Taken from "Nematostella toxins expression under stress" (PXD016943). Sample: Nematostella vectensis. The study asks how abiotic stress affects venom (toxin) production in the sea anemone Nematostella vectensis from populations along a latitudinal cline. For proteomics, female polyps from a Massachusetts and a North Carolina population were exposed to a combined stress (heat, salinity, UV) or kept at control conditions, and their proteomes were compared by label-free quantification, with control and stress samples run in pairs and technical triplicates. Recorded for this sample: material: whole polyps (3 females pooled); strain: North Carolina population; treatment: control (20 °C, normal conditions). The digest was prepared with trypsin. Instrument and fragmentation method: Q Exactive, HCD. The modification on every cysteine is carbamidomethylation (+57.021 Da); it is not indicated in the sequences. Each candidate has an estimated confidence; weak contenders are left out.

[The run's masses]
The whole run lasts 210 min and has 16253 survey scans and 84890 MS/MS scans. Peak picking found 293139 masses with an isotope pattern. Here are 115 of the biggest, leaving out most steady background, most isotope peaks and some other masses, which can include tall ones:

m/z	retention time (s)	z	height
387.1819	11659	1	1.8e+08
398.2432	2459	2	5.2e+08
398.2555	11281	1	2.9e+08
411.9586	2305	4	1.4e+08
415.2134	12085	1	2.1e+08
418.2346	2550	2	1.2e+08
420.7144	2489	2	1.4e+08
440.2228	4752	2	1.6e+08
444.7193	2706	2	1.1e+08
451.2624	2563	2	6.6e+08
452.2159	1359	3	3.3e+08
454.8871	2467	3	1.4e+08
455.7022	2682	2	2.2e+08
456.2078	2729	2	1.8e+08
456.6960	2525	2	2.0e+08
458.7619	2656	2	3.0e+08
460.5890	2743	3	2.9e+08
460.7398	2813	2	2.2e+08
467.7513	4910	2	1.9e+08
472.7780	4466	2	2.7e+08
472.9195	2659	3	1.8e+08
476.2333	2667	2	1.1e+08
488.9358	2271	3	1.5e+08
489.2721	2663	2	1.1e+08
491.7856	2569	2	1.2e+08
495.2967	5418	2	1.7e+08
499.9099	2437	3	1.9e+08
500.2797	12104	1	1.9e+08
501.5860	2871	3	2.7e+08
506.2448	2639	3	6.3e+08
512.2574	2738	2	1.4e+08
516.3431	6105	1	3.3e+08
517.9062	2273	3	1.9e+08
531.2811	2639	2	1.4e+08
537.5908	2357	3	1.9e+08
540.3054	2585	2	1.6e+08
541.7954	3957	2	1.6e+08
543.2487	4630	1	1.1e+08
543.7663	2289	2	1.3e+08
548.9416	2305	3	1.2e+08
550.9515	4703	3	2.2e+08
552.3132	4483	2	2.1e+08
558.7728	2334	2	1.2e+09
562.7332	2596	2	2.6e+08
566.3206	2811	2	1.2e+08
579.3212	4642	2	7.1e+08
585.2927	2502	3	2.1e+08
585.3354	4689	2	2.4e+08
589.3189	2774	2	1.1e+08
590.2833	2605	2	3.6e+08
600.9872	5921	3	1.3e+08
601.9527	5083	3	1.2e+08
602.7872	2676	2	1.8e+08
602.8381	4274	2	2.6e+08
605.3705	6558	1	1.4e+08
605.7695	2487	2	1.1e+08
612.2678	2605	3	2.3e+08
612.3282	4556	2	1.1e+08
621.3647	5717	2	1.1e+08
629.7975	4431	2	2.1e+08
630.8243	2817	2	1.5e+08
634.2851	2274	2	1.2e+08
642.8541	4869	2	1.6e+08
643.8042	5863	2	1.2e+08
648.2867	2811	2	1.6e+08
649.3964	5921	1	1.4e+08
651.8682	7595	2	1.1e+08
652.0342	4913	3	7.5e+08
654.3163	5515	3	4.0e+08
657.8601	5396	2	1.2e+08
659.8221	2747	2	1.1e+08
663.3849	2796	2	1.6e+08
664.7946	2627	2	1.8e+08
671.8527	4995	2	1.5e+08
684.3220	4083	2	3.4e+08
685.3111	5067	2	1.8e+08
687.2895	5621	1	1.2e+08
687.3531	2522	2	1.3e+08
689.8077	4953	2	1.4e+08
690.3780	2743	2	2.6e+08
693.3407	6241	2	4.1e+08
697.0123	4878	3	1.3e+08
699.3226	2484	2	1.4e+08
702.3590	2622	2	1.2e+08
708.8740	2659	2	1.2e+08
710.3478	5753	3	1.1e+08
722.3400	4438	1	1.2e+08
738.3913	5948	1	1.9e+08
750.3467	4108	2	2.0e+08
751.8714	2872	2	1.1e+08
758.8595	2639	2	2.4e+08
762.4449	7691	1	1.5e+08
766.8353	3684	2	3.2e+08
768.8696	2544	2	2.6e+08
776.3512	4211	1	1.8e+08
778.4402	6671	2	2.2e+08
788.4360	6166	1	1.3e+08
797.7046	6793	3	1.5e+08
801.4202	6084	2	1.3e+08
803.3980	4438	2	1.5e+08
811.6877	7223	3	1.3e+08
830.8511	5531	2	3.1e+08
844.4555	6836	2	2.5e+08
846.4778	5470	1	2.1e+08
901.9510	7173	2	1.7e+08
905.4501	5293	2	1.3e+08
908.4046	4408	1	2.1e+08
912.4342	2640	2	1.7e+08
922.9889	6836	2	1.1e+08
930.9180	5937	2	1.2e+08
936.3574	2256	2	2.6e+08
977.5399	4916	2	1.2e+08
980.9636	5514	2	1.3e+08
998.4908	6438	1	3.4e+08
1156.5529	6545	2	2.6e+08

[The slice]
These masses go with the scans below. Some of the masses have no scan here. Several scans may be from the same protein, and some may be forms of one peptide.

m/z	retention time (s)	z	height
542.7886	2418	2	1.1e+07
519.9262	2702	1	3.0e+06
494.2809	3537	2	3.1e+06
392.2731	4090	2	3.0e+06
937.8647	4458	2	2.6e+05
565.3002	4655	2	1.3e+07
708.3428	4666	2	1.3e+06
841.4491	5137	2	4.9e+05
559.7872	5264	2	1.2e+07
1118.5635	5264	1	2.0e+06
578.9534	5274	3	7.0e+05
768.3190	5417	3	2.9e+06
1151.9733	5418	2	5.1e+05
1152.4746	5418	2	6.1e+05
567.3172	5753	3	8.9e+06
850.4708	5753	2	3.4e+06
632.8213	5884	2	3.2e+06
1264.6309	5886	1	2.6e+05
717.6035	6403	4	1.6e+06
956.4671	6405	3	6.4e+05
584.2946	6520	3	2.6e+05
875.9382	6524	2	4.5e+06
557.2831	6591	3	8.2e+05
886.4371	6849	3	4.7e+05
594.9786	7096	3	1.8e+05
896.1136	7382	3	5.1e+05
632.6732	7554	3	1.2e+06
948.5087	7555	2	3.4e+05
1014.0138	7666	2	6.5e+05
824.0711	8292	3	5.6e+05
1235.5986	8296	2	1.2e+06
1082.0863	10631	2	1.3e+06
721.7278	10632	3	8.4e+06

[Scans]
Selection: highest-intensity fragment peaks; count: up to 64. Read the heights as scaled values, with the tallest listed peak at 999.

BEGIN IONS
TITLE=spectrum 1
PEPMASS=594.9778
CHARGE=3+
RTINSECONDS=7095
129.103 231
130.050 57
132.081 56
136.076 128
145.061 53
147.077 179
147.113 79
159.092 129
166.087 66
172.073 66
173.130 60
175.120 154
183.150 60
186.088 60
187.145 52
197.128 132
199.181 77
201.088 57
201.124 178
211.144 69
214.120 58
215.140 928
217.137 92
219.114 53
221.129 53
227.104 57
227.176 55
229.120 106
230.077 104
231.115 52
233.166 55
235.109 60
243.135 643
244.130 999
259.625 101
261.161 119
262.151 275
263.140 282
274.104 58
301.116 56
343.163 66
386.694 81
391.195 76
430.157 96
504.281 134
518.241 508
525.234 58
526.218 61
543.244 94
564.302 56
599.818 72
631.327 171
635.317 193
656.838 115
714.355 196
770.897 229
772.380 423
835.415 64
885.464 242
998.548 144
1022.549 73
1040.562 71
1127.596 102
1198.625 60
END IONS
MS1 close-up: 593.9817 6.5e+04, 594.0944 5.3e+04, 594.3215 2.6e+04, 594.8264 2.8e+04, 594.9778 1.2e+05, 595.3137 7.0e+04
Top candidate: LEIDNAELLHMLESR (prob. 0.99)
Fragment ions: 175.120 (y1) | 186.088 (int. NA) | 199.181 (int. LL-CO) | 201.088 (int. AE) | 201.124 (int. ID-CO) | 215.140 (a2) | 227.176 (int. LL) | 229.120 (int. ID) | 230.077 (int. DN) | 243.135 (b2) | 244.130 (y4-NH3²⁺) | 262.151 (y2) | 301.116 (int. DNA) | 343.163 (int. IDN) | 386.694 (y6²⁺) | 391.195 (y3) | 430.157 (int. DNAE) | 504.281 (y4) | 564.302 (y9²⁺) | 599.818 (y10²⁺) | 635.317 (y5) | 656.838 (y11²⁺) | 714.355 (y12²⁺) | 770.897 (y13²⁺) | 772.380 (y6) | 835.415 (y14²⁺) | 885.464 (y7) | 998.548 (y8) | 1127.596 (y9) | 1198.625 (y10)

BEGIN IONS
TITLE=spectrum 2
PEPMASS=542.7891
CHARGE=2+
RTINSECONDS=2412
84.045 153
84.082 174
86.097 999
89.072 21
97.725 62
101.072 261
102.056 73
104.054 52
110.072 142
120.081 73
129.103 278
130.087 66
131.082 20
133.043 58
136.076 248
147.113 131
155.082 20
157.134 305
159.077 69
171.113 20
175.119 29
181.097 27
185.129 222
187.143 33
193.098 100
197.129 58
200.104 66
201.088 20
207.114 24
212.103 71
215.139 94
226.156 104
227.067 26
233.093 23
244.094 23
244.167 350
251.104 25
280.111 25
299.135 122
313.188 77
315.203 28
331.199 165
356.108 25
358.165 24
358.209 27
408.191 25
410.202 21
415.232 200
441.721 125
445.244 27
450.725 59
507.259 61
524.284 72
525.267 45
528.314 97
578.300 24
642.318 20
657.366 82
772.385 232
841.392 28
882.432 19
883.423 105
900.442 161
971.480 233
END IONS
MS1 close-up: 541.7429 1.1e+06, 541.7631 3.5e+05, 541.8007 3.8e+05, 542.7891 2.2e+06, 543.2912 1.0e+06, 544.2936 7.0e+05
Top candidate: IAQDELGNPK (prob. 0.99)
Fragment ions: 84.045 (immonium E-H2O) | 84.082 (immonium K-NH3) | 86.097 (immonium L/I) | 101.072 (immonium Q) | 102.056 (immonium E) | 129.103 (y1-H2O) | 130.087 (y1-NH3) | 147.113 (y1) | 157.134 (a2) | 171.113 (int. LG) | 185.129 (b2) | 200.104 (int. AQ) | 212.103 (int. NP) | 226.156 (y2-H2O) | 244.094 (int. QD) | 244.167 (y2) | 313.188 (b3) | 358.209 (y3) | 410.202 (b4-H2O) | 415.232 (y4) | 441.721 (y8-H2O²⁺) | 450.725 (y8²⁺) | 528.314 (y5) | 657.366 (y6) | 772.385 (y7) | 882.432 (y8-H2O) | 883.423 (y8-NH3) | 900.442 (y8) | 971.480 (y9)

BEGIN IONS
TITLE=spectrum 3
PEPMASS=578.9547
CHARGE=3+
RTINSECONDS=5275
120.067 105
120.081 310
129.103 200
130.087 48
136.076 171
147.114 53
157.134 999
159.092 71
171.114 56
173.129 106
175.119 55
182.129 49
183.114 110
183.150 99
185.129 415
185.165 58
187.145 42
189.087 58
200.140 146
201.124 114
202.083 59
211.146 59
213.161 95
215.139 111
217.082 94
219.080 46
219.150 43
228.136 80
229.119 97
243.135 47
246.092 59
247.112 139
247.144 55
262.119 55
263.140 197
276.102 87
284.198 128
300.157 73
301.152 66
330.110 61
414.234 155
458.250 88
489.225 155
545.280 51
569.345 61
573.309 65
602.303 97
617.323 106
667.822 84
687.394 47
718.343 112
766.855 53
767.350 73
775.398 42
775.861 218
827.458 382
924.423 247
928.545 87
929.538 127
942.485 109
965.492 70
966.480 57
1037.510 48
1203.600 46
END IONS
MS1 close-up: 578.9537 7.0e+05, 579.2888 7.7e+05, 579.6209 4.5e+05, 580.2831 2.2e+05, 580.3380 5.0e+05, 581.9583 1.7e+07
Top candidate: ALDTMNFDPIKGRPC (prob. 0.99)
Fragment ions: 120.081 (immonium F) | 157.134 (a2) | 183.150 (int. PI-CO) | 185.129 (b2) | 189.087 (int. DT-CO) | 201.124 (int. LD-CO) | 211.146 (int. PI) | 217.082 (int. DT) | 229.119 (int. LD) | 246.092 (int. MN) | 262.119 (int. NF) | 276.102 (y2) | 300.157 (b3) | 414.234 (y7²⁺) | 489.225 (y4) | 545.280 (y9²⁺) | 602.303 (y10²⁺) | 617.323 (y5) | 667.822 (y11²⁺) | 718.343 (y12²⁺) | 766.855 (y13-H2O²⁺) | 767.350 (y13-NH3²⁺) | 775.861 (y13²⁺) | 827.458 (y7) | 942.485 (y8) | 1203.600 (y10)

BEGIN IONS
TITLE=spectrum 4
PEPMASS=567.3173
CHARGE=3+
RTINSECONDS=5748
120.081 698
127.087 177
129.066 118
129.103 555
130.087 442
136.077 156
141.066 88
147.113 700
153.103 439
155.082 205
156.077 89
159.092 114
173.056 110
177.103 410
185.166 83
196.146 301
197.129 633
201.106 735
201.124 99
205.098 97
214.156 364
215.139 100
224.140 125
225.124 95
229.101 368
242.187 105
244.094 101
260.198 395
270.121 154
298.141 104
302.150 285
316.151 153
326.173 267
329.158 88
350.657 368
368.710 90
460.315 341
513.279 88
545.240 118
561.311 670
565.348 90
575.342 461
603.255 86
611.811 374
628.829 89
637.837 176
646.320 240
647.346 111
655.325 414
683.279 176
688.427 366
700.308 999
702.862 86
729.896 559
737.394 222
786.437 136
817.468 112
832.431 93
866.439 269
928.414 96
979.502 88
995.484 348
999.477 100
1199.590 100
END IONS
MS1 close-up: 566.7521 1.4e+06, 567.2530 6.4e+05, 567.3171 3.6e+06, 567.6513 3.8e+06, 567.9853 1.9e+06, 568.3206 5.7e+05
Top candidate: QLAIRGDEELDSLIK (prob. 0.99)
Fragment ions: 129.103 (y1-H2O) | 130.087 (y1-NH3) | 147.113 (y1) | 173.056 (int. GD) | 201.124 (int. SL) | 214.156 (a2) | 224.140 (b2-H2O) | 225.124 (b2-NH3) | 242.187 (y2-H2O) | 260.198 (y2) | 298.141 (int. LDS-H2O) | 316.151 (int. LDS) | 329.158 (int. RGD) | 368.710 (b7-H2O²⁺) | 460.315 (y4) | 561.311 (p-H2O³⁺) | 565.348 (b5-NH3) | 575.342 (y5) | 611.811 (b11-H2O²⁺) | 628.829 (y11-H2O²⁺) | 637.837 (y11²⁺) | 655.325 (b12-H2O²⁺) | 688.427 (y6) | 729.896 (y13²⁺) | 737.394 (b7-NH3) | 786.437 (y14²⁺) | 817.468 (y7) | 866.439 (b8-NH3) | 995.484 (b9-NH3)

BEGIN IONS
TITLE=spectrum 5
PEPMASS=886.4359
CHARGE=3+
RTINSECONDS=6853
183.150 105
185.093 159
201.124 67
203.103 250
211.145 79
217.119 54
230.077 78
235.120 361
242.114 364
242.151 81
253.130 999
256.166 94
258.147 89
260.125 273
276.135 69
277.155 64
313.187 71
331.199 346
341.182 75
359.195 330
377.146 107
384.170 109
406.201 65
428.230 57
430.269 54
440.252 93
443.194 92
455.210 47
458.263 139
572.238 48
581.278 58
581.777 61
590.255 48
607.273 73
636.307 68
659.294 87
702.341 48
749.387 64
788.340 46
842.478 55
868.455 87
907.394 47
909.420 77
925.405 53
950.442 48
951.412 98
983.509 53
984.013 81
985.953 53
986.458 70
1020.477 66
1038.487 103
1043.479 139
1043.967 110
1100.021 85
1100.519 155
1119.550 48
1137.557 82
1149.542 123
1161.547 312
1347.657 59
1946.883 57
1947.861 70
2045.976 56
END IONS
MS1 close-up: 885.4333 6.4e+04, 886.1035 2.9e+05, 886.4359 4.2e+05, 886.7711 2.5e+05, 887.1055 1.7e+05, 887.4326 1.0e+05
Top candidate: none found

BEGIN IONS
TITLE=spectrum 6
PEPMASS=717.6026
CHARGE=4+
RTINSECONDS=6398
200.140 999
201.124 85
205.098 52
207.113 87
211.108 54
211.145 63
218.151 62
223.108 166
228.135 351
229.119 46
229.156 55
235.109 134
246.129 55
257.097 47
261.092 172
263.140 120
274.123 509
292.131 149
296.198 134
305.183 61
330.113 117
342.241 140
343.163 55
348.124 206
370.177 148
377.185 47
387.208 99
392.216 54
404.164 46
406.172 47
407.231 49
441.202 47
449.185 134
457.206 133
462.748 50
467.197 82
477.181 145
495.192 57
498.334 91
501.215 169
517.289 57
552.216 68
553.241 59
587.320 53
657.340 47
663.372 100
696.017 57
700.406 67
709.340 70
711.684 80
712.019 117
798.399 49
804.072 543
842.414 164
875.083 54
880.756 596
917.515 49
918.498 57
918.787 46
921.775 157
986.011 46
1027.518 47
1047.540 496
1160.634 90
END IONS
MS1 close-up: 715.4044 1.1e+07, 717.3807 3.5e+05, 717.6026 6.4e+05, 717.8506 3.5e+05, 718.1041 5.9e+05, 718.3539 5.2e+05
Top candidate: NLDDPIDDERLREEFSPYGTISSAK (prob. 0.90)
Fragment ions: 200.140 (a2) | 201.124 (y2-NH3) | 211.108 (b2-NH3) | 218.151 (y2) | 228.135 (b2) | 305.183 (y3) | 343.163 (b3) | 392.216 (y4) | 441.202 (int. LDDP) | 657.340 (y17³⁺) | 663.372 (y7) | 804.072 (y21³⁺) | 842.414 (y22³⁺) | 880.756 (y23³⁺)

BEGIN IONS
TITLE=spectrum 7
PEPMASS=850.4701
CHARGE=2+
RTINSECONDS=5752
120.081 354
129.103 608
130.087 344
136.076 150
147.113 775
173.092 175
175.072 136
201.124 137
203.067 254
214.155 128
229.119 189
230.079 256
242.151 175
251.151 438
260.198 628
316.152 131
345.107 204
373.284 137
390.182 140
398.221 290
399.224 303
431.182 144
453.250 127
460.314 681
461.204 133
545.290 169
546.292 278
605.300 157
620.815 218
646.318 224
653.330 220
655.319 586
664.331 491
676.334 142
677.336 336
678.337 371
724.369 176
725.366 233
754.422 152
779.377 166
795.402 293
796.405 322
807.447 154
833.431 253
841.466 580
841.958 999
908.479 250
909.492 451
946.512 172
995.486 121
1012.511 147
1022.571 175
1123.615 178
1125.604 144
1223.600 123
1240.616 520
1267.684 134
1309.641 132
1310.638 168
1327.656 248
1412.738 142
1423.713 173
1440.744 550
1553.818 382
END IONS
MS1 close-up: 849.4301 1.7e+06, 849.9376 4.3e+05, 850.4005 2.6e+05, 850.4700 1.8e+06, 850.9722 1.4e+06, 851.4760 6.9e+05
The same neutral mass as scan 4, at another charge and at about the same time. The peaks in common include that scan's y1, y2 and y4.
Top candidate: QLAIRGDEELDSLIK (prob. 0.99)
Fragment ions: 129.103 (y1-H2O) | 130.087 (y1-NH3) | 147.113 (y1) | 175.072 (int. DS-CO) | 201.124 (int. SL) | 203.067 (int. DS) | 214.155 (a2) | 229.119 (int. LD) | 242.151 (b2) | 260.198 (y2) | 316.152 (int. LDS) | 373.284 (y3) | 460.314 (y4) | 620.815 (b11²⁺) | 655.319 (b12-H2O²⁺) | 664.331 (b12²⁺) | 754.422 (b7) | 841.466 (p-H2O²⁺) | 841.958 (p-NH3²⁺) | 946.512 (y8) | 995.486 (b9-NH3) | 1012.511 (b9) | 1125.604 (b10) | 1223.600 (b11-NH3) | 1240.616 (b11) | 1309.641 (b12-H2O) | 1310.638 (b12-NH3) | 1327.656 (b12) | 1412.738 (a13) | 1423.713 (b13-NH3) | 1440.744 (b13) | 1553.818 (b14)

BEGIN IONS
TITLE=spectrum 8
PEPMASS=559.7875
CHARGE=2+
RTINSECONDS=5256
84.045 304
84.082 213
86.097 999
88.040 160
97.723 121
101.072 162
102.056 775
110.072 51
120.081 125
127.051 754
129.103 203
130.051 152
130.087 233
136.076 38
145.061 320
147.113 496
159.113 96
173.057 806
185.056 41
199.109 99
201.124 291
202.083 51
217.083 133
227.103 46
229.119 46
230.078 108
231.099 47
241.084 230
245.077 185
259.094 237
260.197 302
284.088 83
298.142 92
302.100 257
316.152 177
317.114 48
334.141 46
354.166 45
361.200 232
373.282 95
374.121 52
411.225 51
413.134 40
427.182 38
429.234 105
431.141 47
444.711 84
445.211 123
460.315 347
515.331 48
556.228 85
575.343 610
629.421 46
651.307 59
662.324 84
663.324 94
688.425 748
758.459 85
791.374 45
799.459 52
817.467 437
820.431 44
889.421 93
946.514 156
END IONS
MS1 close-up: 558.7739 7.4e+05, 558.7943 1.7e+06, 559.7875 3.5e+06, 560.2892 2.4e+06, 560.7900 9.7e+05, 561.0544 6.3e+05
Compared with scan 7, the neutral mass is about 581.37 Da lighter. Shared peaks include that scan's y1, y2, y3, y4 and y8. Shifted by that mass: that scan's b7 to 173.057 (b2 here), b9 to 431.141 (b4 here).
Top candidate: GDEELDSLIK (prob. 0.99)
Fragment ions: 84.045 (immonium E-H2O) | 84.082 (immonium K-NH3) | 86.097 (immonium L/I) | 88.040 (immonium D) | 102.056 (immonium E) | 129.103 (y1-H2O) | 130.087 (y1-NH3) | 145.061 (a2) | 147.113 (y1) | 173.057 (b2) | 201.124 (int. SL) | 217.083 (int. DE-CO) | 229.119 (int. LD) | 231.099 (int. EE-CO) | 241.084 (int. EE-H2O) | 245.077 (int. DE) | 259.094 (int. EE) | 260.197 (y2) | 284.088 (b3-H2O) | 298.142 (int. LDS-H2O) | 302.100 (b3) | 316.152 (int. LDS) | 373.282 (y3) | 374.121 (int. DEE) | 413.134 (b4-H2O) | 429.234 (int. LDSL) | 431.141 (b4) | 460.315 (y4) | 575.343 (y5) | 688.425 (y6) | 799.459 (y7-H2O) | 817.467 (y7) | 946.514 (y8)

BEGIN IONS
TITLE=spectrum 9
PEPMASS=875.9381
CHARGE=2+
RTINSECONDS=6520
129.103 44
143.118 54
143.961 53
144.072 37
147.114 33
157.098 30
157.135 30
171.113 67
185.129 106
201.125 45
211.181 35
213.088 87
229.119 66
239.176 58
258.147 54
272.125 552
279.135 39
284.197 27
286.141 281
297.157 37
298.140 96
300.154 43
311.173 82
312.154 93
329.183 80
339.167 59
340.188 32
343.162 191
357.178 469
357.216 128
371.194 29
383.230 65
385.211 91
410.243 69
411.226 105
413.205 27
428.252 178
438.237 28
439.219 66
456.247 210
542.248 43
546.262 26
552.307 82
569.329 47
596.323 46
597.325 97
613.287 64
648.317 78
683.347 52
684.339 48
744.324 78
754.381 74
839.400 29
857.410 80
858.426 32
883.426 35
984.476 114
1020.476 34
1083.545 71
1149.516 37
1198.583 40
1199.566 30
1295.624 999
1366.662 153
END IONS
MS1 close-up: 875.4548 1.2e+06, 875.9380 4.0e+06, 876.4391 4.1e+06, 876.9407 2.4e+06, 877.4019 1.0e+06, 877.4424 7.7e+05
Top candidate: VGDLAPDVTEAMLYEK (prob. 0.99)
Fragment ions: 129.103 (a2) | 147.114 (y1) | 157.098 (b2) | 157.135 (int. LA-CO) | 185.129 (int. LA) | 201.125 (int. VT) | 213.088 (int. PD) | 229.119 (int. DL) | 258.147 (y2-H2O) | 272.125 (b3) | 286.141 (int. GDL) | 300.154 (int. DLA) | 312.154 (int. PDV) | 357.178 (int. GDLA) | 357.216 (a4) | 385.211 (b4) | 413.205 (int. PDVT) | 428.252 (a5) | 438.237 (b5-H2O) | 439.219 (y3) | 456.247 (b5) | 542.248 (int. PDVTE) | 552.307 (y4) | 613.287 (int. PDVTEA) | 648.317 (y11²⁺) | 683.347 (y5) | 754.381 (y6) | 883.426 (y7) | 984.476 (y8) | 1083.545 (y9) | 1199.566 (b12) | 1295.624 (y11) | 1366.662 (y12)

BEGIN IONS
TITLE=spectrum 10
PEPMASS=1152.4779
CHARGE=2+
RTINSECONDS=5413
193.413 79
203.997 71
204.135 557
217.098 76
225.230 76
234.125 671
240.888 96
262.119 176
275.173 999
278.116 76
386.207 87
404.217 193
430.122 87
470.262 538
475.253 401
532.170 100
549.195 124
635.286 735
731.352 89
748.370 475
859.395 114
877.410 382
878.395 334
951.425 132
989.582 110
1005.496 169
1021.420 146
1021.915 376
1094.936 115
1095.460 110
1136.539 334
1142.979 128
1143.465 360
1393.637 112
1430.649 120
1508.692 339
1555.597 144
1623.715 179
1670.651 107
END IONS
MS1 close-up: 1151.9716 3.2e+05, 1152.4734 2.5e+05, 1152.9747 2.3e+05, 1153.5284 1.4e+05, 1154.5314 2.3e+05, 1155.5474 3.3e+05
Top candidate: NFGDDMDDEQMKEICAEAGK as its M+1 isotope (prob. 0.99)
Fragment ions: 204.135 (y2) | 234.125 (a2) | 262.119 (b2) | 275.173 (y3) | 386.207 (y4-H2O) | 404.217 (y4) | 475.253 (y5) | 532.170 (b5-NH3) | 549.195 (b5) | 635.286 (y6) | 731.352 (y7-NH3) | 748.370 (y7) | 859.395 (y8-H2O) | 877.410 (y8) | 1005.496 (y9) | 1021.420 (y18²⁺) | 1021.915 (y18²⁺ 13C) | 1094.936 (y19²⁺) | 1136.539 (y10) | 1142.979 (p-H2O²⁺) | 1143.465 (p-NH3²⁺) | 1393.637 (y12) | 1508.692 (y13) | 1555.597 (b13) | 1623.715 (y14)

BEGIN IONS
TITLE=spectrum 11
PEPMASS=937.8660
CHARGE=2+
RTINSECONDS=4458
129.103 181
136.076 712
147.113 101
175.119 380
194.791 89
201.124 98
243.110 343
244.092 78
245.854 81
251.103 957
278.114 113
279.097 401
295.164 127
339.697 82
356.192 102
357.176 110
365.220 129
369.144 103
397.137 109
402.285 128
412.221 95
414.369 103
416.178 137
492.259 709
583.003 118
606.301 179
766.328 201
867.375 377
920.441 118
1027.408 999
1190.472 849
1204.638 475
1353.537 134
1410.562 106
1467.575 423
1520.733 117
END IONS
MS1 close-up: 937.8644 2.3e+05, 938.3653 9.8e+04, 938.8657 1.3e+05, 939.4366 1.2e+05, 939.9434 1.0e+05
Top candidate: DYEGGYYCTCNPGYR (prob. 0.99)
Fragment ions: 136.076 (immonium Y) | 175.119 (y1) | 244.092 (int. EGG) | 251.103 (a2) | 278.114 (int. GGY) | 279.097 (b2) | 492.259 (y4) | 606.301 (y5) | 766.328 (y6) | 867.375 (y7) | 1027.408 (y8) | 1190.472 (y9) | 1353.537 (y10) | 1410.562 (y11) | 1467.575 (y12)

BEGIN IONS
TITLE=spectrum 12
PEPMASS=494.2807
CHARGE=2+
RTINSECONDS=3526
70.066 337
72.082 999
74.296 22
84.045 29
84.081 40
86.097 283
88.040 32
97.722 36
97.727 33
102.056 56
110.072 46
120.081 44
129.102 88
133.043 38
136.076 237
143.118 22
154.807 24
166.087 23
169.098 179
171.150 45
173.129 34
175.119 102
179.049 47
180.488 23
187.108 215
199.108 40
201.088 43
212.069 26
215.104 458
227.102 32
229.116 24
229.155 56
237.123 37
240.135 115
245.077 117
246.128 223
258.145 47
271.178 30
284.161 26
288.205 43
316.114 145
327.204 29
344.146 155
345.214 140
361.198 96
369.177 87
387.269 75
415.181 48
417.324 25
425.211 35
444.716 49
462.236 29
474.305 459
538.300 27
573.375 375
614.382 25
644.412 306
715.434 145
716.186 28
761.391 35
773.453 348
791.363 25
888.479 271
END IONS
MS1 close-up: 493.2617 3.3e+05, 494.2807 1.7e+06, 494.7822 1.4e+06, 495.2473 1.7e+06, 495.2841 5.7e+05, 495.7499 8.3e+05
Top candidate: VDEAVSVLR (prob. 0.99)
Fragment ions: 72.082 (immonium V) | 84.045 (immonium E-H2O) | 86.097 (immonium L/I) | 88.040 (immonium D) | 102.056 (immonium E) | 175.119 (y1) | 187.108 (a2) | 201.088 (int. EA) | 215.104 (b2) | 240.135 (int. AVS-H2O) | 245.077 (int. DE) | 258.145 (int. AVS) | 271.178 (y2-NH3) | 288.205 (y2) | 316.114 (int. DEA) | 344.146 (b3) | 387.269 (y3) | 415.181 (b4) | 474.305 (y4) | 573.375 (y5) | 644.412 (y6) | 773.453 (y7) | 888.479 (y8)

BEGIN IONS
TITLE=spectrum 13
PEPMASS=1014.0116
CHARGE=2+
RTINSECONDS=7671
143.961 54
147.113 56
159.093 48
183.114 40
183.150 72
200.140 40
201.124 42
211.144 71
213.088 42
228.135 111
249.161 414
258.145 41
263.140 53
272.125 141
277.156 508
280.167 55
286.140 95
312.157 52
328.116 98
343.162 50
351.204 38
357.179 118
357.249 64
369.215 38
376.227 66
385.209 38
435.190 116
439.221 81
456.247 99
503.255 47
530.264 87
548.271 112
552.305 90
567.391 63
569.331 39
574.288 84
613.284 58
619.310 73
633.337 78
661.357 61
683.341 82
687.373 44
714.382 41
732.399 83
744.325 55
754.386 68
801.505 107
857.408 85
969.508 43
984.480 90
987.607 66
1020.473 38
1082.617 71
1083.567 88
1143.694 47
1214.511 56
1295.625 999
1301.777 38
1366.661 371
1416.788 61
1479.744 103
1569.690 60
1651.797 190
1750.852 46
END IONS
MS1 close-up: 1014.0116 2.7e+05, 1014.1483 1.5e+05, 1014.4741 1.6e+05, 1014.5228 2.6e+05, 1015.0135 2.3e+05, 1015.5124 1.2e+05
Compared with scan 9, the neutral mass is about 276.15 Da heavier. Shared peaks include scan 9's y1, y3, y4, y5, y6, y8, y11 and y12. Shifted by that mass: scan 9's b3 to 548.271 (b5 here), b4 to 661.357 (b6 here), b5 to 732.399 (b7 here).
Top candidate: LYVGDLAPDVTEAMLYEK (prob. 0.99)
Fragment ions: 147.113 (y1) | 183.114 (int. VT-H2O) | 201.124 (int. VT) | 213.088 (int. PD) | 249.161 (a2) | 258.145 (y2-H2O) | 263.140 (int. YV) | 272.125 (int. VGD) | 277.156 (b2) | 286.140 (int. GDL) | 312.157 (int. PDV) | 357.179 (int. GDLA) | 376.227 (b3) | 385.209 (int. VGDL) | 435.190 (int. YVGD) | 439.221 (y3) | 530.264 (b5-H2O) | 548.271 (b5) | 552.305 (y4) | 613.284 (int. PDVTEA) | 661.357 (b6) | 683.341 (y5) | 714.382 (b7-H2O) | 732.399 (b7) | 754.386 (y6) | 984.480 (y8) | 1295.625 (y11) | 1366.661 (y12) | 1479.744 (y13) | 1651.797 (y15) | 1750.852 (y16)

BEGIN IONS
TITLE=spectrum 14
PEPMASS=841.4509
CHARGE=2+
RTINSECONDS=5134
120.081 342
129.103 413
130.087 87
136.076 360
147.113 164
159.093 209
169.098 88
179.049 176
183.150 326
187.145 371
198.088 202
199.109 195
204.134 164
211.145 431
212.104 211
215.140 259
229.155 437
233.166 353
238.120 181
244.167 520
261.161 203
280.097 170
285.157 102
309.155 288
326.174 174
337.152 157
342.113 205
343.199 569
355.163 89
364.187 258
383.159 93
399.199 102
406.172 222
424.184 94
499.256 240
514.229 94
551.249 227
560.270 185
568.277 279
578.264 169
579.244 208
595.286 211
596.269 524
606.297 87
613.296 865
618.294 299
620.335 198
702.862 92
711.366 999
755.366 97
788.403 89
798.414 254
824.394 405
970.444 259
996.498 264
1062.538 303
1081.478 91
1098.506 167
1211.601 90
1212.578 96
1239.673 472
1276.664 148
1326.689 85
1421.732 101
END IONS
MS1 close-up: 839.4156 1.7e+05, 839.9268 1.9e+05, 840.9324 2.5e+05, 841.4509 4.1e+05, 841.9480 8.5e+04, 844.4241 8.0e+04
Top candidate: LFPLIQTNHPDMAGK (prob. 0.99)
Fragment ions: 120.081 (immonium F) | 129.103 (y1-H2O) | 130.087 (y1-NH3) | 147.113 (y1) | 204.134 (y2) | 233.166 (a2) | 261.161 (b2) | 343.199 (int. IQT) | 606.297 (y11²⁺) | 618.294 (y6) | 702.862 (y13-NH3²⁺) | 711.366 (y13²⁺) | 970.444 (y9) | 1081.478 (y10-NH3) | 1098.506 (y10) | 1211.601 (y11) | 1276.664 (b11) | 1421.732 (y13)

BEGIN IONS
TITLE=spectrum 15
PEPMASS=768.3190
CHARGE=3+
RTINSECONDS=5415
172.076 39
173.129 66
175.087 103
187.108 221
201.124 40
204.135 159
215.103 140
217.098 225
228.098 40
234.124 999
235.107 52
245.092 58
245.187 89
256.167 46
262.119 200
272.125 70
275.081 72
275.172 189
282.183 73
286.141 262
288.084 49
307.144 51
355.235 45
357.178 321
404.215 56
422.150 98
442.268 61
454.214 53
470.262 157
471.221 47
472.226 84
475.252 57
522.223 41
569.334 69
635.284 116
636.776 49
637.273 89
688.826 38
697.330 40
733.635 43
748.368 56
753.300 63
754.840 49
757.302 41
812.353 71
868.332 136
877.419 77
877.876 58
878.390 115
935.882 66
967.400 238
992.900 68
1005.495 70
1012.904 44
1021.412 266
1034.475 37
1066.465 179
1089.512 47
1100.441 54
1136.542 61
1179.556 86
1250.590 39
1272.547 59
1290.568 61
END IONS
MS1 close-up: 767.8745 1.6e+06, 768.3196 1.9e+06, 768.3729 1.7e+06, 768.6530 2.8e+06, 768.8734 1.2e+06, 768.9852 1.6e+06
Top candidate: NFGDDMDDEQMKEICAEAGK (prob. 0.99)
Fragment ions: 187.108 (y2-NH3) | 204.135 (y2) | 234.124 (a2) | 245.092 (b2-NH3) | 262.119 (b2) | 272.125 (int. AEA) | 275.172 (y3) | 288.084 (int. GDD) | 404.215 (y4) | 475.252 (y5) | 635.284 (y6) | 697.330 (y12²⁺) | 748.368 (y7) | 754.840 (y13²⁺) | 812.353 (y14²⁺) | 877.419 (y8) | 877.876 (y15²⁺) | 992.900 (y17²⁺) | 1005.495 (y9) | 1012.904 (y18-NH3²⁺) | 1021.412 (y18²⁺) | 1136.542 (y10)

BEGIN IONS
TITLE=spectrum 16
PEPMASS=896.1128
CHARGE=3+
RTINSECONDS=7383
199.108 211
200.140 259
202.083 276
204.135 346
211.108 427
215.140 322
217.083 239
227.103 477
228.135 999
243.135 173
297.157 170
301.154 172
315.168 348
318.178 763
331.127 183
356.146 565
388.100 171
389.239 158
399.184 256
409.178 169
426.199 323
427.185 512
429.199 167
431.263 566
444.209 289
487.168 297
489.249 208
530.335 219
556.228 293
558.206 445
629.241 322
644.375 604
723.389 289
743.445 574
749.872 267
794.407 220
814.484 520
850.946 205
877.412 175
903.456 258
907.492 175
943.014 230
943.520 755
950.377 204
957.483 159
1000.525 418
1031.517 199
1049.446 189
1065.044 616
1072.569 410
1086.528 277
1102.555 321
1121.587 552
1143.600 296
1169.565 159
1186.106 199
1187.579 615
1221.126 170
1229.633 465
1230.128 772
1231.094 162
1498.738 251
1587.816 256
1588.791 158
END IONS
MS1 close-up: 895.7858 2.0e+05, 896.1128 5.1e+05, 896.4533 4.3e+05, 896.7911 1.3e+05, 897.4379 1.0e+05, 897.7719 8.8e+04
Top candidate: SKGFGFVSFETPEEAEEAVNVLNGK as its M+1 isotope (prob. 0.99)
Fragment ions: 199.108 (b2-NH3) | 204.135 (y2) | 301.154 (y3-NH3) | 318.178 (y3) | 356.146 (int. PEE) | 427.185 (int. PEEA) | 429.199 (int. EEAV) | 431.263 (y4) | 530.335 (y5) | 556.228 (int. PEEAE) | 644.375 (y6) | 723.389 (b7) | 743.445 (y7) | 749.872 (y14²⁺) | 814.484 (y8) | 943.520 (y9) | 957.483 (b9) | 1031.517 (y19²⁺) | 1072.569 (y10) | 1086.528 (b10) | 1143.600 (y11) | 1169.565 (b11-H2O) | 1187.579 (b11) | 1498.738 (y14)

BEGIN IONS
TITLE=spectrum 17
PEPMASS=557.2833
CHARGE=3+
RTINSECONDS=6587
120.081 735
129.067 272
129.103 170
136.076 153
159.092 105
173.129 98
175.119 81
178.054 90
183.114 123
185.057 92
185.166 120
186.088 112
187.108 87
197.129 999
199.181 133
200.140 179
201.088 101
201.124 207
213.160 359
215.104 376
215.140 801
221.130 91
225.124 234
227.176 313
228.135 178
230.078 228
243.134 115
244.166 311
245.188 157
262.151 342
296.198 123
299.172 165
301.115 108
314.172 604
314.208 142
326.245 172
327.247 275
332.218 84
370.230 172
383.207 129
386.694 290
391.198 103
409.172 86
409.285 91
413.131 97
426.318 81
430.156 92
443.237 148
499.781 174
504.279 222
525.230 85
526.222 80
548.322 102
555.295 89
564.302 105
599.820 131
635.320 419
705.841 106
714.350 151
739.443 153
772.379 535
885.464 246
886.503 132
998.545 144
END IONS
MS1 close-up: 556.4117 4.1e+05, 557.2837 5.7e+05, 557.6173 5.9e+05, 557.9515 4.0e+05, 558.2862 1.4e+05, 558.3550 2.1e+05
Relative to scan 1, this peptide measures about 113.08 Da lighter. Shared peaks include that scan's y5, y6, y6²⁺, y7, y8, y9²⁺, y10²⁺ and y12²⁺.
Top candidate: EIDNAELLHMLESR (prob. 0.99)
Fragment ions: 175.119 (y1) | 215.140 (a2) | 225.124 (b2-H2O) | 243.134 (b2) | 262.151 (y2) | 301.115 (int. DNA) | 314.172 (int. AEL) | 386.694 (y6²⁺) | 391.198 (y3) | 430.156 (int. DNAE) | 443.237 (y7²⁺) | 499.781 (y8²⁺) | 504.279 (y4) | 525.230 (b5-H2O) | 526.222 (b5-NH3) | 555.295 (y9-H2O²⁺) | 564.302 (y9²⁺) | 599.820 (y10²⁺) | 635.320 (y5) | 705.841 (y12-NH3²⁺) | 714.350 (y12²⁺) | 772.379 (y6) | 885.464 (y7) | 998.545 (y8)

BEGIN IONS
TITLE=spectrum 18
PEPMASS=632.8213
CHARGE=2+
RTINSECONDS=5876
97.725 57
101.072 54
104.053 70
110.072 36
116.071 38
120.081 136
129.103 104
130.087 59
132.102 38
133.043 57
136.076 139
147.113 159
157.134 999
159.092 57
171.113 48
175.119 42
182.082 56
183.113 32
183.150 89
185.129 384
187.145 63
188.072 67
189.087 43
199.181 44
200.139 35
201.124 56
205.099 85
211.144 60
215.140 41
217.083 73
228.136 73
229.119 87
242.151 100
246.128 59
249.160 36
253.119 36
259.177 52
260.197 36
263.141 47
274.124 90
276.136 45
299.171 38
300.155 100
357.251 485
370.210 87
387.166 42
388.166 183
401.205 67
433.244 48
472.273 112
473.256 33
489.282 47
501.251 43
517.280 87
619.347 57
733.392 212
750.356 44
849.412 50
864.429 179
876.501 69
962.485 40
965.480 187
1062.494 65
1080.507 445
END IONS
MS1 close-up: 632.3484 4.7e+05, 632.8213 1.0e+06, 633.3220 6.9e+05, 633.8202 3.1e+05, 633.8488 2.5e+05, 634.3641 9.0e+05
Compared with scan 3, this peptide measures about 470.21 Da lighter. The peaks in common include scan 3's b2 and b3. Shifted by that mass: scan 3's y5 to 147.113 (y1 here), y7 to 357.251 (y3 here), y8 to 472.273 (y4 here), y10 to 733.392 (y6 here).
Top candidate: ALDTMNFDPIK (prob. 0.99)
Fragment ions: 104.053 (immonium M) | 120.081 (immonium F) | 129.103 (y1-H2O) | 130.087 (y1-NH3) | 147.113 (y1) | 157.134 (a2) | 183.150 (int. PI-CO) | 185.129 (b2) | 189.087 (int. DT-CO) | 201.124 (int. LD-CO) | 211.144 (int. PI) | 217.083 (int. DT) | 229.119 (int. LD) | 260.197 (y2) | 300.155 (b3) | 357.251 (y3) | 401.205 (b4) | 472.273 (y4) | 619.347 (y5) | 733.392 (y6) | 864.429 (y7) | 965.480 (y8) | 1062.494 (y9-H2O) | 1080.507 (y9)

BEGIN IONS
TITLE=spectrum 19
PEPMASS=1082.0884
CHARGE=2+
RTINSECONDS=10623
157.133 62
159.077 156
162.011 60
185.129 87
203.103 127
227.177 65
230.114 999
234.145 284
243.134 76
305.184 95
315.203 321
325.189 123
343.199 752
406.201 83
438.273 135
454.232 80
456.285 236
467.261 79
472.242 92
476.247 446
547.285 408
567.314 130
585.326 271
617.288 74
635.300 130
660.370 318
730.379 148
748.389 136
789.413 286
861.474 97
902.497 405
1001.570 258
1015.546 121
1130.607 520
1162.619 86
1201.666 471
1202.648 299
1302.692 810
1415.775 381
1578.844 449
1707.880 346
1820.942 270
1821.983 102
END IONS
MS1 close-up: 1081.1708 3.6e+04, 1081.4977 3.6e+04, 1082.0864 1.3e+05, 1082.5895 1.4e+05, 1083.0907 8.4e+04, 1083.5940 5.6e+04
Top candidate: SAAILEYLTAEVLELAGNASK (prob. 0.99)
Fragment ions: 157.133 (int. AI-CO) | 159.077 (b2) | 185.129 (int. AI) | 227.177 (int. IL) | 230.114 (b3) | 234.145 (y2) | 243.134 (int. LE) | 305.184 (y3) | 315.203 (a4) | 325.189 (b4-H2O) | 343.199 (b4) | 406.201 (int. LEY) | 438.273 (b5-H2O) | 456.285 (b5) | 476.247 (y5) | 547.285 (y6) | 567.314 (b6-H2O) | 585.326 (b6) | 660.370 (y7) | 730.379 (b7-H2O) | 748.389 (b7) | 789.413 (y8) | 861.474 (b8) | 902.497 (y9) | 1001.570 (y10) | 1015.546 (b10-H2O) | 1130.607 (y11) | 1302.692 (y13) | 1415.775 (y14) | 1578.844 (y15) | 1707.880 (y16)

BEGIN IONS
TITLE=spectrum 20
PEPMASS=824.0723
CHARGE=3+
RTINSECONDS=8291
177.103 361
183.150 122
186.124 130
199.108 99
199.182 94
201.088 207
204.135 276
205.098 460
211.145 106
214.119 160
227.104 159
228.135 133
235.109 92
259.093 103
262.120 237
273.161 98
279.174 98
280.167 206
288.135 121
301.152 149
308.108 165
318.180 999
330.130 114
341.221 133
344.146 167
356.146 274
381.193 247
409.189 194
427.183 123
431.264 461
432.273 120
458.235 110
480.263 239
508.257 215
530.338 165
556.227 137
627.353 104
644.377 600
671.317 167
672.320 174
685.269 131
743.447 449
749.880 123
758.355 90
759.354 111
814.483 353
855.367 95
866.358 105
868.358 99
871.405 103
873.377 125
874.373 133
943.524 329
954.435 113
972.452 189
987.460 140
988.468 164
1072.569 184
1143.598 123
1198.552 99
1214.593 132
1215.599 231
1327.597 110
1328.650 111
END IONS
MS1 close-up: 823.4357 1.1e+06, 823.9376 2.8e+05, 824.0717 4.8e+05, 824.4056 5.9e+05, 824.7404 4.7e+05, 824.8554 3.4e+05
Top candidate: GFGFVSFETPEEAEEAVNVLNGK (prob. 0.99)
Fragment ions: 177.103 (a2) | 186.124 (y2-H2O) | 199.108 (int. TP) | 201.088 (int. EA) | 204.135 (y2) | 205.098 (b2) | 214.119 (int. VN) | 227.104 (int. PE) | 228.135 (int. LN) | 235.109 (int. SF) | 259.093 (int. EE) | 262.120 (b3) | 301.152 (y3-NH3) | 318.180 (y3) | 330.130 (int. EEA) | 356.146 (int. PEE) | 381.193 (a4) | 409.189 (b4) | 427.183 (int. PEEA) | 431.264 (y4) | 480.263 (a5) | 508.257 (b5) | 530.338 (y5) | 556.227 (int. PEEAE) | 627.353 (y6-NH3) | 644.377 (y6) | 685.269 (int. PEEAEE) | 743.447 (y7) | 749.880 (y14²⁺) | 814.483 (y8) | 871.405 (b8) | 943.524 (y9) | 954.435 (b9-H2O) | 972.452 (b9) | 1072.569 (y10) | 1143.598 (y11) | 1198.552 (b11) | 1327.597 (b12)

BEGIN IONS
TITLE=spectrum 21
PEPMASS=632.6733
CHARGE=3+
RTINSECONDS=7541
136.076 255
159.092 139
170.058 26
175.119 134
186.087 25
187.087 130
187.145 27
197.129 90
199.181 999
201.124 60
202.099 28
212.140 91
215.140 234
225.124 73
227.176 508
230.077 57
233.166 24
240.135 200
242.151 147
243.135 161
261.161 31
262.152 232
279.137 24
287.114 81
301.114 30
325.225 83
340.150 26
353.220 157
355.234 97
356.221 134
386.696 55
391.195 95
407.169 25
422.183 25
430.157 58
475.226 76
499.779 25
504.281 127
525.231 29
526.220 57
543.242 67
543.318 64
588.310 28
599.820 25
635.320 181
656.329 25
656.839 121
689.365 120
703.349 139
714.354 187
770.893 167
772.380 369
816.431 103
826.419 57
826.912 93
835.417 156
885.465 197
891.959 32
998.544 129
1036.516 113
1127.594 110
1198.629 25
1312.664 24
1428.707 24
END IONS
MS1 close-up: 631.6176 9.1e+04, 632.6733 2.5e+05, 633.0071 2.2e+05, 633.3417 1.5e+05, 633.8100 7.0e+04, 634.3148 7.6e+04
Compared with scan 1, this peptide measures about 113.09 Da heavier. Recurring here: scan 1's y8, y9, y10, y10²⁺, y11²⁺, y12²⁺, y13²⁺ and y14²⁺. Moved by the same mass: that scan's b2 to 356.221 (b3 here).
Top candidate: LLEIDNAELLHMLESR (prob. 0.99)
Fragment ions: 175.119 (y1) | 186.087 (int. NA) | 199.181 (a2) | 215.140 (int. LE-CO) | 225.124 (int. LE-H2O) | 227.176 (b2) | 230.077 (int. DN) | 243.135 (int. LE) | 262.152 (y2) | 301.114 (int. DNA) | 356.221 (b3) | 386.696 (y6²⁺) | 391.195 (y3) | 430.157 (int. DNAE) | 499.779 (y8²⁺) | 504.281 (y4) | 599.820 (y10²⁺) | 635.320 (y5) | 656.839 (y11²⁺) | 714.354 (y12²⁺) | 770.893 (y13²⁺) | 772.380 (y6) | 826.419 (y14-H2O²⁺) | 826.912 (y14-NH3²⁺) | 835.417 (y14²⁺) | 885.465 (y7) | 891.959 (y15²⁺) | 998.544 (y8) | 1127.594 (y9) | 1198.629 (y10) | 1312.664 (y11)

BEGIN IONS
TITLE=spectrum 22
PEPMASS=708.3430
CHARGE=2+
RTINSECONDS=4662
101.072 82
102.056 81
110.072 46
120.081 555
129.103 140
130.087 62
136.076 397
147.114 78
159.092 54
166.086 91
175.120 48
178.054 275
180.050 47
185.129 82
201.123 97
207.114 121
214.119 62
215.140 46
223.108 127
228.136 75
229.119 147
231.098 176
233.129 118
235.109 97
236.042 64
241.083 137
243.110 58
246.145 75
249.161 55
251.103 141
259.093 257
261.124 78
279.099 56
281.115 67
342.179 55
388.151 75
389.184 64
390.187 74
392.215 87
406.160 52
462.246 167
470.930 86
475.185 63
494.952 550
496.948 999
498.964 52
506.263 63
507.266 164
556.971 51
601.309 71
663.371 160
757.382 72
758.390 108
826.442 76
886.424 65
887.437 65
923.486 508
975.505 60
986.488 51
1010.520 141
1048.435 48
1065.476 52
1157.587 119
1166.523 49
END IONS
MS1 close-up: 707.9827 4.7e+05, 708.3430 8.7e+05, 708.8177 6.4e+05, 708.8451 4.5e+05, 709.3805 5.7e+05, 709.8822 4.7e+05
Top candidate: EEFSPYGTISSAK (prob. 0.99)
Fragment ions: 102.056 (a1) | 120.081 (immonium F) | 129.103 (y1-H2O) | 130.087 (y1-NH3) | 136.076 (immonium Y) | 147.114 (y1) | 201.123 (y2-NH3) | 231.098 (a2) | 241.083 (b2-H2O) | 259.093 (b2) | 388.151 (b3-H2O) | 392.215 (y4) | 406.160 (b3) | 462.246 (y9²⁺) | 475.185 (b4-H2O) | 663.371 (y7) | 923.486 (y9) | 1010.520 (y10) | 1157.587 (y11)

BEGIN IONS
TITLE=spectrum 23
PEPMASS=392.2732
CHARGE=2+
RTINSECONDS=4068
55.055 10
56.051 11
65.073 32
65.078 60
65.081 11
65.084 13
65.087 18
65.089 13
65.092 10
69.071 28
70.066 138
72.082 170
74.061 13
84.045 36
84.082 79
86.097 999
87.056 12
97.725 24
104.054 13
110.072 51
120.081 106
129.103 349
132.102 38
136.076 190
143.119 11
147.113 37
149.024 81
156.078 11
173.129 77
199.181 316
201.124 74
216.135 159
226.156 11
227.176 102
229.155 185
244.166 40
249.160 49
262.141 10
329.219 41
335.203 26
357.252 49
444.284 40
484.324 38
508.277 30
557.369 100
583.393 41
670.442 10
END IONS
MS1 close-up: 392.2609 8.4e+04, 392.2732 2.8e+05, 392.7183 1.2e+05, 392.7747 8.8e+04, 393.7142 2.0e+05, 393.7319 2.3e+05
Top candidate: ILISKPL (prob. 0.99)
Fragment ions: 70.066 (immonium P) | 84.082 (immonium K-NH3) | 86.097 (immonium L/I) | 132.102 (y1) | 173.129 (int. IS-CO) | 199.181 (a2) | 201.124 (int. IS) | 216.135 (int. SK) | 226.156 (int. KP) | 227.176 (b2) | 229.155 (y2) | 329.219 (int. ISK) | 357.252 (y3) | 444.284 (y4) | 557.369 (y5)

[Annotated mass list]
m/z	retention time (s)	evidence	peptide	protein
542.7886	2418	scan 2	IAQDELGNPK	Polyadenylate-binding protein (A7SSV8)
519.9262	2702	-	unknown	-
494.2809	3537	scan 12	VDEAVSVLR	Polyadenylate-binding protein (A7SSV8)
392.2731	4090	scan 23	ILISKPL	Polyadenylate-binding protein (A7SSV8)
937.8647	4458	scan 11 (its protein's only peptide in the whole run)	DYEGGYYCTCNPGYR	EGF-like domain-containing protein (A7SIZ8) (rests on one peptide)
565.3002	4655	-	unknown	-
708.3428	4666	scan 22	EEFSPYGTISSAK	Polyadenylate-binding protein (A7SSV8)
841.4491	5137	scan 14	LFPLIQTNHPDMAGK	Polyadenylate-binding protein (A7SSV8)
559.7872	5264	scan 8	GDEELDSLIK	Histone H2A (A7RQH8)
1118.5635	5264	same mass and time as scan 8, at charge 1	GDEELDSLIK	Histone H2A (A7RQH8)
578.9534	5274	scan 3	ALDTMNFDPIKGRPC	Polyadenylate-binding protein (A7SSV8)
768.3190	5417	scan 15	NFGDDMDDEQMKEICAEAGK	Polyadenylate-binding protein (A7SSV8)
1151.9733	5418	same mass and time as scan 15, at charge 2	NFGDDMDDEQMKEICAEAGK	Polyadenylate-binding protein (A7SSV8)
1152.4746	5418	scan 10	NFGDDMDDEQMKEICAEAGK as its M+1 isotope	Polyadenylate-binding protein (A7SSV8)
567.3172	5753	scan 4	QLAIRGDEELDSLIK	Histone H2A (A7RQH8)
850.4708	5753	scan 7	QLAIRGDEELDSLIK	Histone H2A (A7RQH8)
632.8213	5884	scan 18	ALDTMNFDPIK	Polyadenylate-binding protein (A7SSV8)
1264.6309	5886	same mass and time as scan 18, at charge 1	ALDTMNFDPIK	Polyadenylate-binding protein (A7SSV8)
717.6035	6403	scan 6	NLDDPIDDERLREEFSPYGTISSAK	Polyadenylate-binding protein (A7SSV8)
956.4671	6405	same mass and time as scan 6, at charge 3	NLDDPIDDERLREEFSPYGTISSAK	Polyadenylate-binding protein (A7SSV8)
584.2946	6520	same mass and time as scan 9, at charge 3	VGDLAPDVTEAMLYEK	Polyadenylate-binding protein (A7SSV8)
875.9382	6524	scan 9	VGDLAPDVTEAMLYEK	Polyadenylate-binding protein (A7SSV8)
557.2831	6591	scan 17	EIDNAELLHMLESR	Polyadenylate-binding protein (A7SSV8)
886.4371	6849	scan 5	unknown	-
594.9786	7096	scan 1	LEIDNAELLHMLESR	Polyadenylate-binding protein (A7SSV8)
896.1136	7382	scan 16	SKGFGFVSFETPEEAEEAVNVLNGK as its M+1 isotope	Polyadenylate-binding protein (A7SSV8)
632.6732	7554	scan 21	LLEIDNAELLHMLESR	Polyadenylate-binding protein (A7SSV8)
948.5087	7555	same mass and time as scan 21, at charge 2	LLEIDNAELLHMLESR	Polyadenylate-binding protein (A7SSV8)
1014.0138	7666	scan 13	LYVGDLAPDVTEAMLYEK	Polyadenylate-binding protein (A7SSV8)
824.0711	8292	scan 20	GFGFVSFETPEEAEEAVNVLNGK	Polyadenylate-binding protein (A7SSV8)
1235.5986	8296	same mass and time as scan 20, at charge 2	GFGFVSFETPEEAEEAVNVLNGK	Polyadenylate-binding protein (A7SSV8)
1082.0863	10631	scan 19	SAAILEYLTAEVLELAGNASK	Histone H2A (A7RQH8)
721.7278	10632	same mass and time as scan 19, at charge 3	SAAILEYLTAEVLELAGNASK	Histone H2A (A7RQH8)

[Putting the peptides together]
- Scans 1, 2, 3, 6, 9, 10, 12, 13, 14, 15, 16, 17, 18, 20, 21, 22 and 23: 16 peptides of Polyadenylate-binding protein (NEMVEDRAFT_v1g230864, A7SSV8). These scans cover residues 15-32, 70-84, 132-141, 200-219, 233-257, 303-327, 361-367, 517-531, 536-551 and 558-566 of its 584 residues.
- Scans 4, 7, 8 and 19: 3 peptides of Histone H2A (NEMVEDRAFT_v1g180812, A7RQH8). These scans cover residues 54-74 and 87-101 of its 127 residues.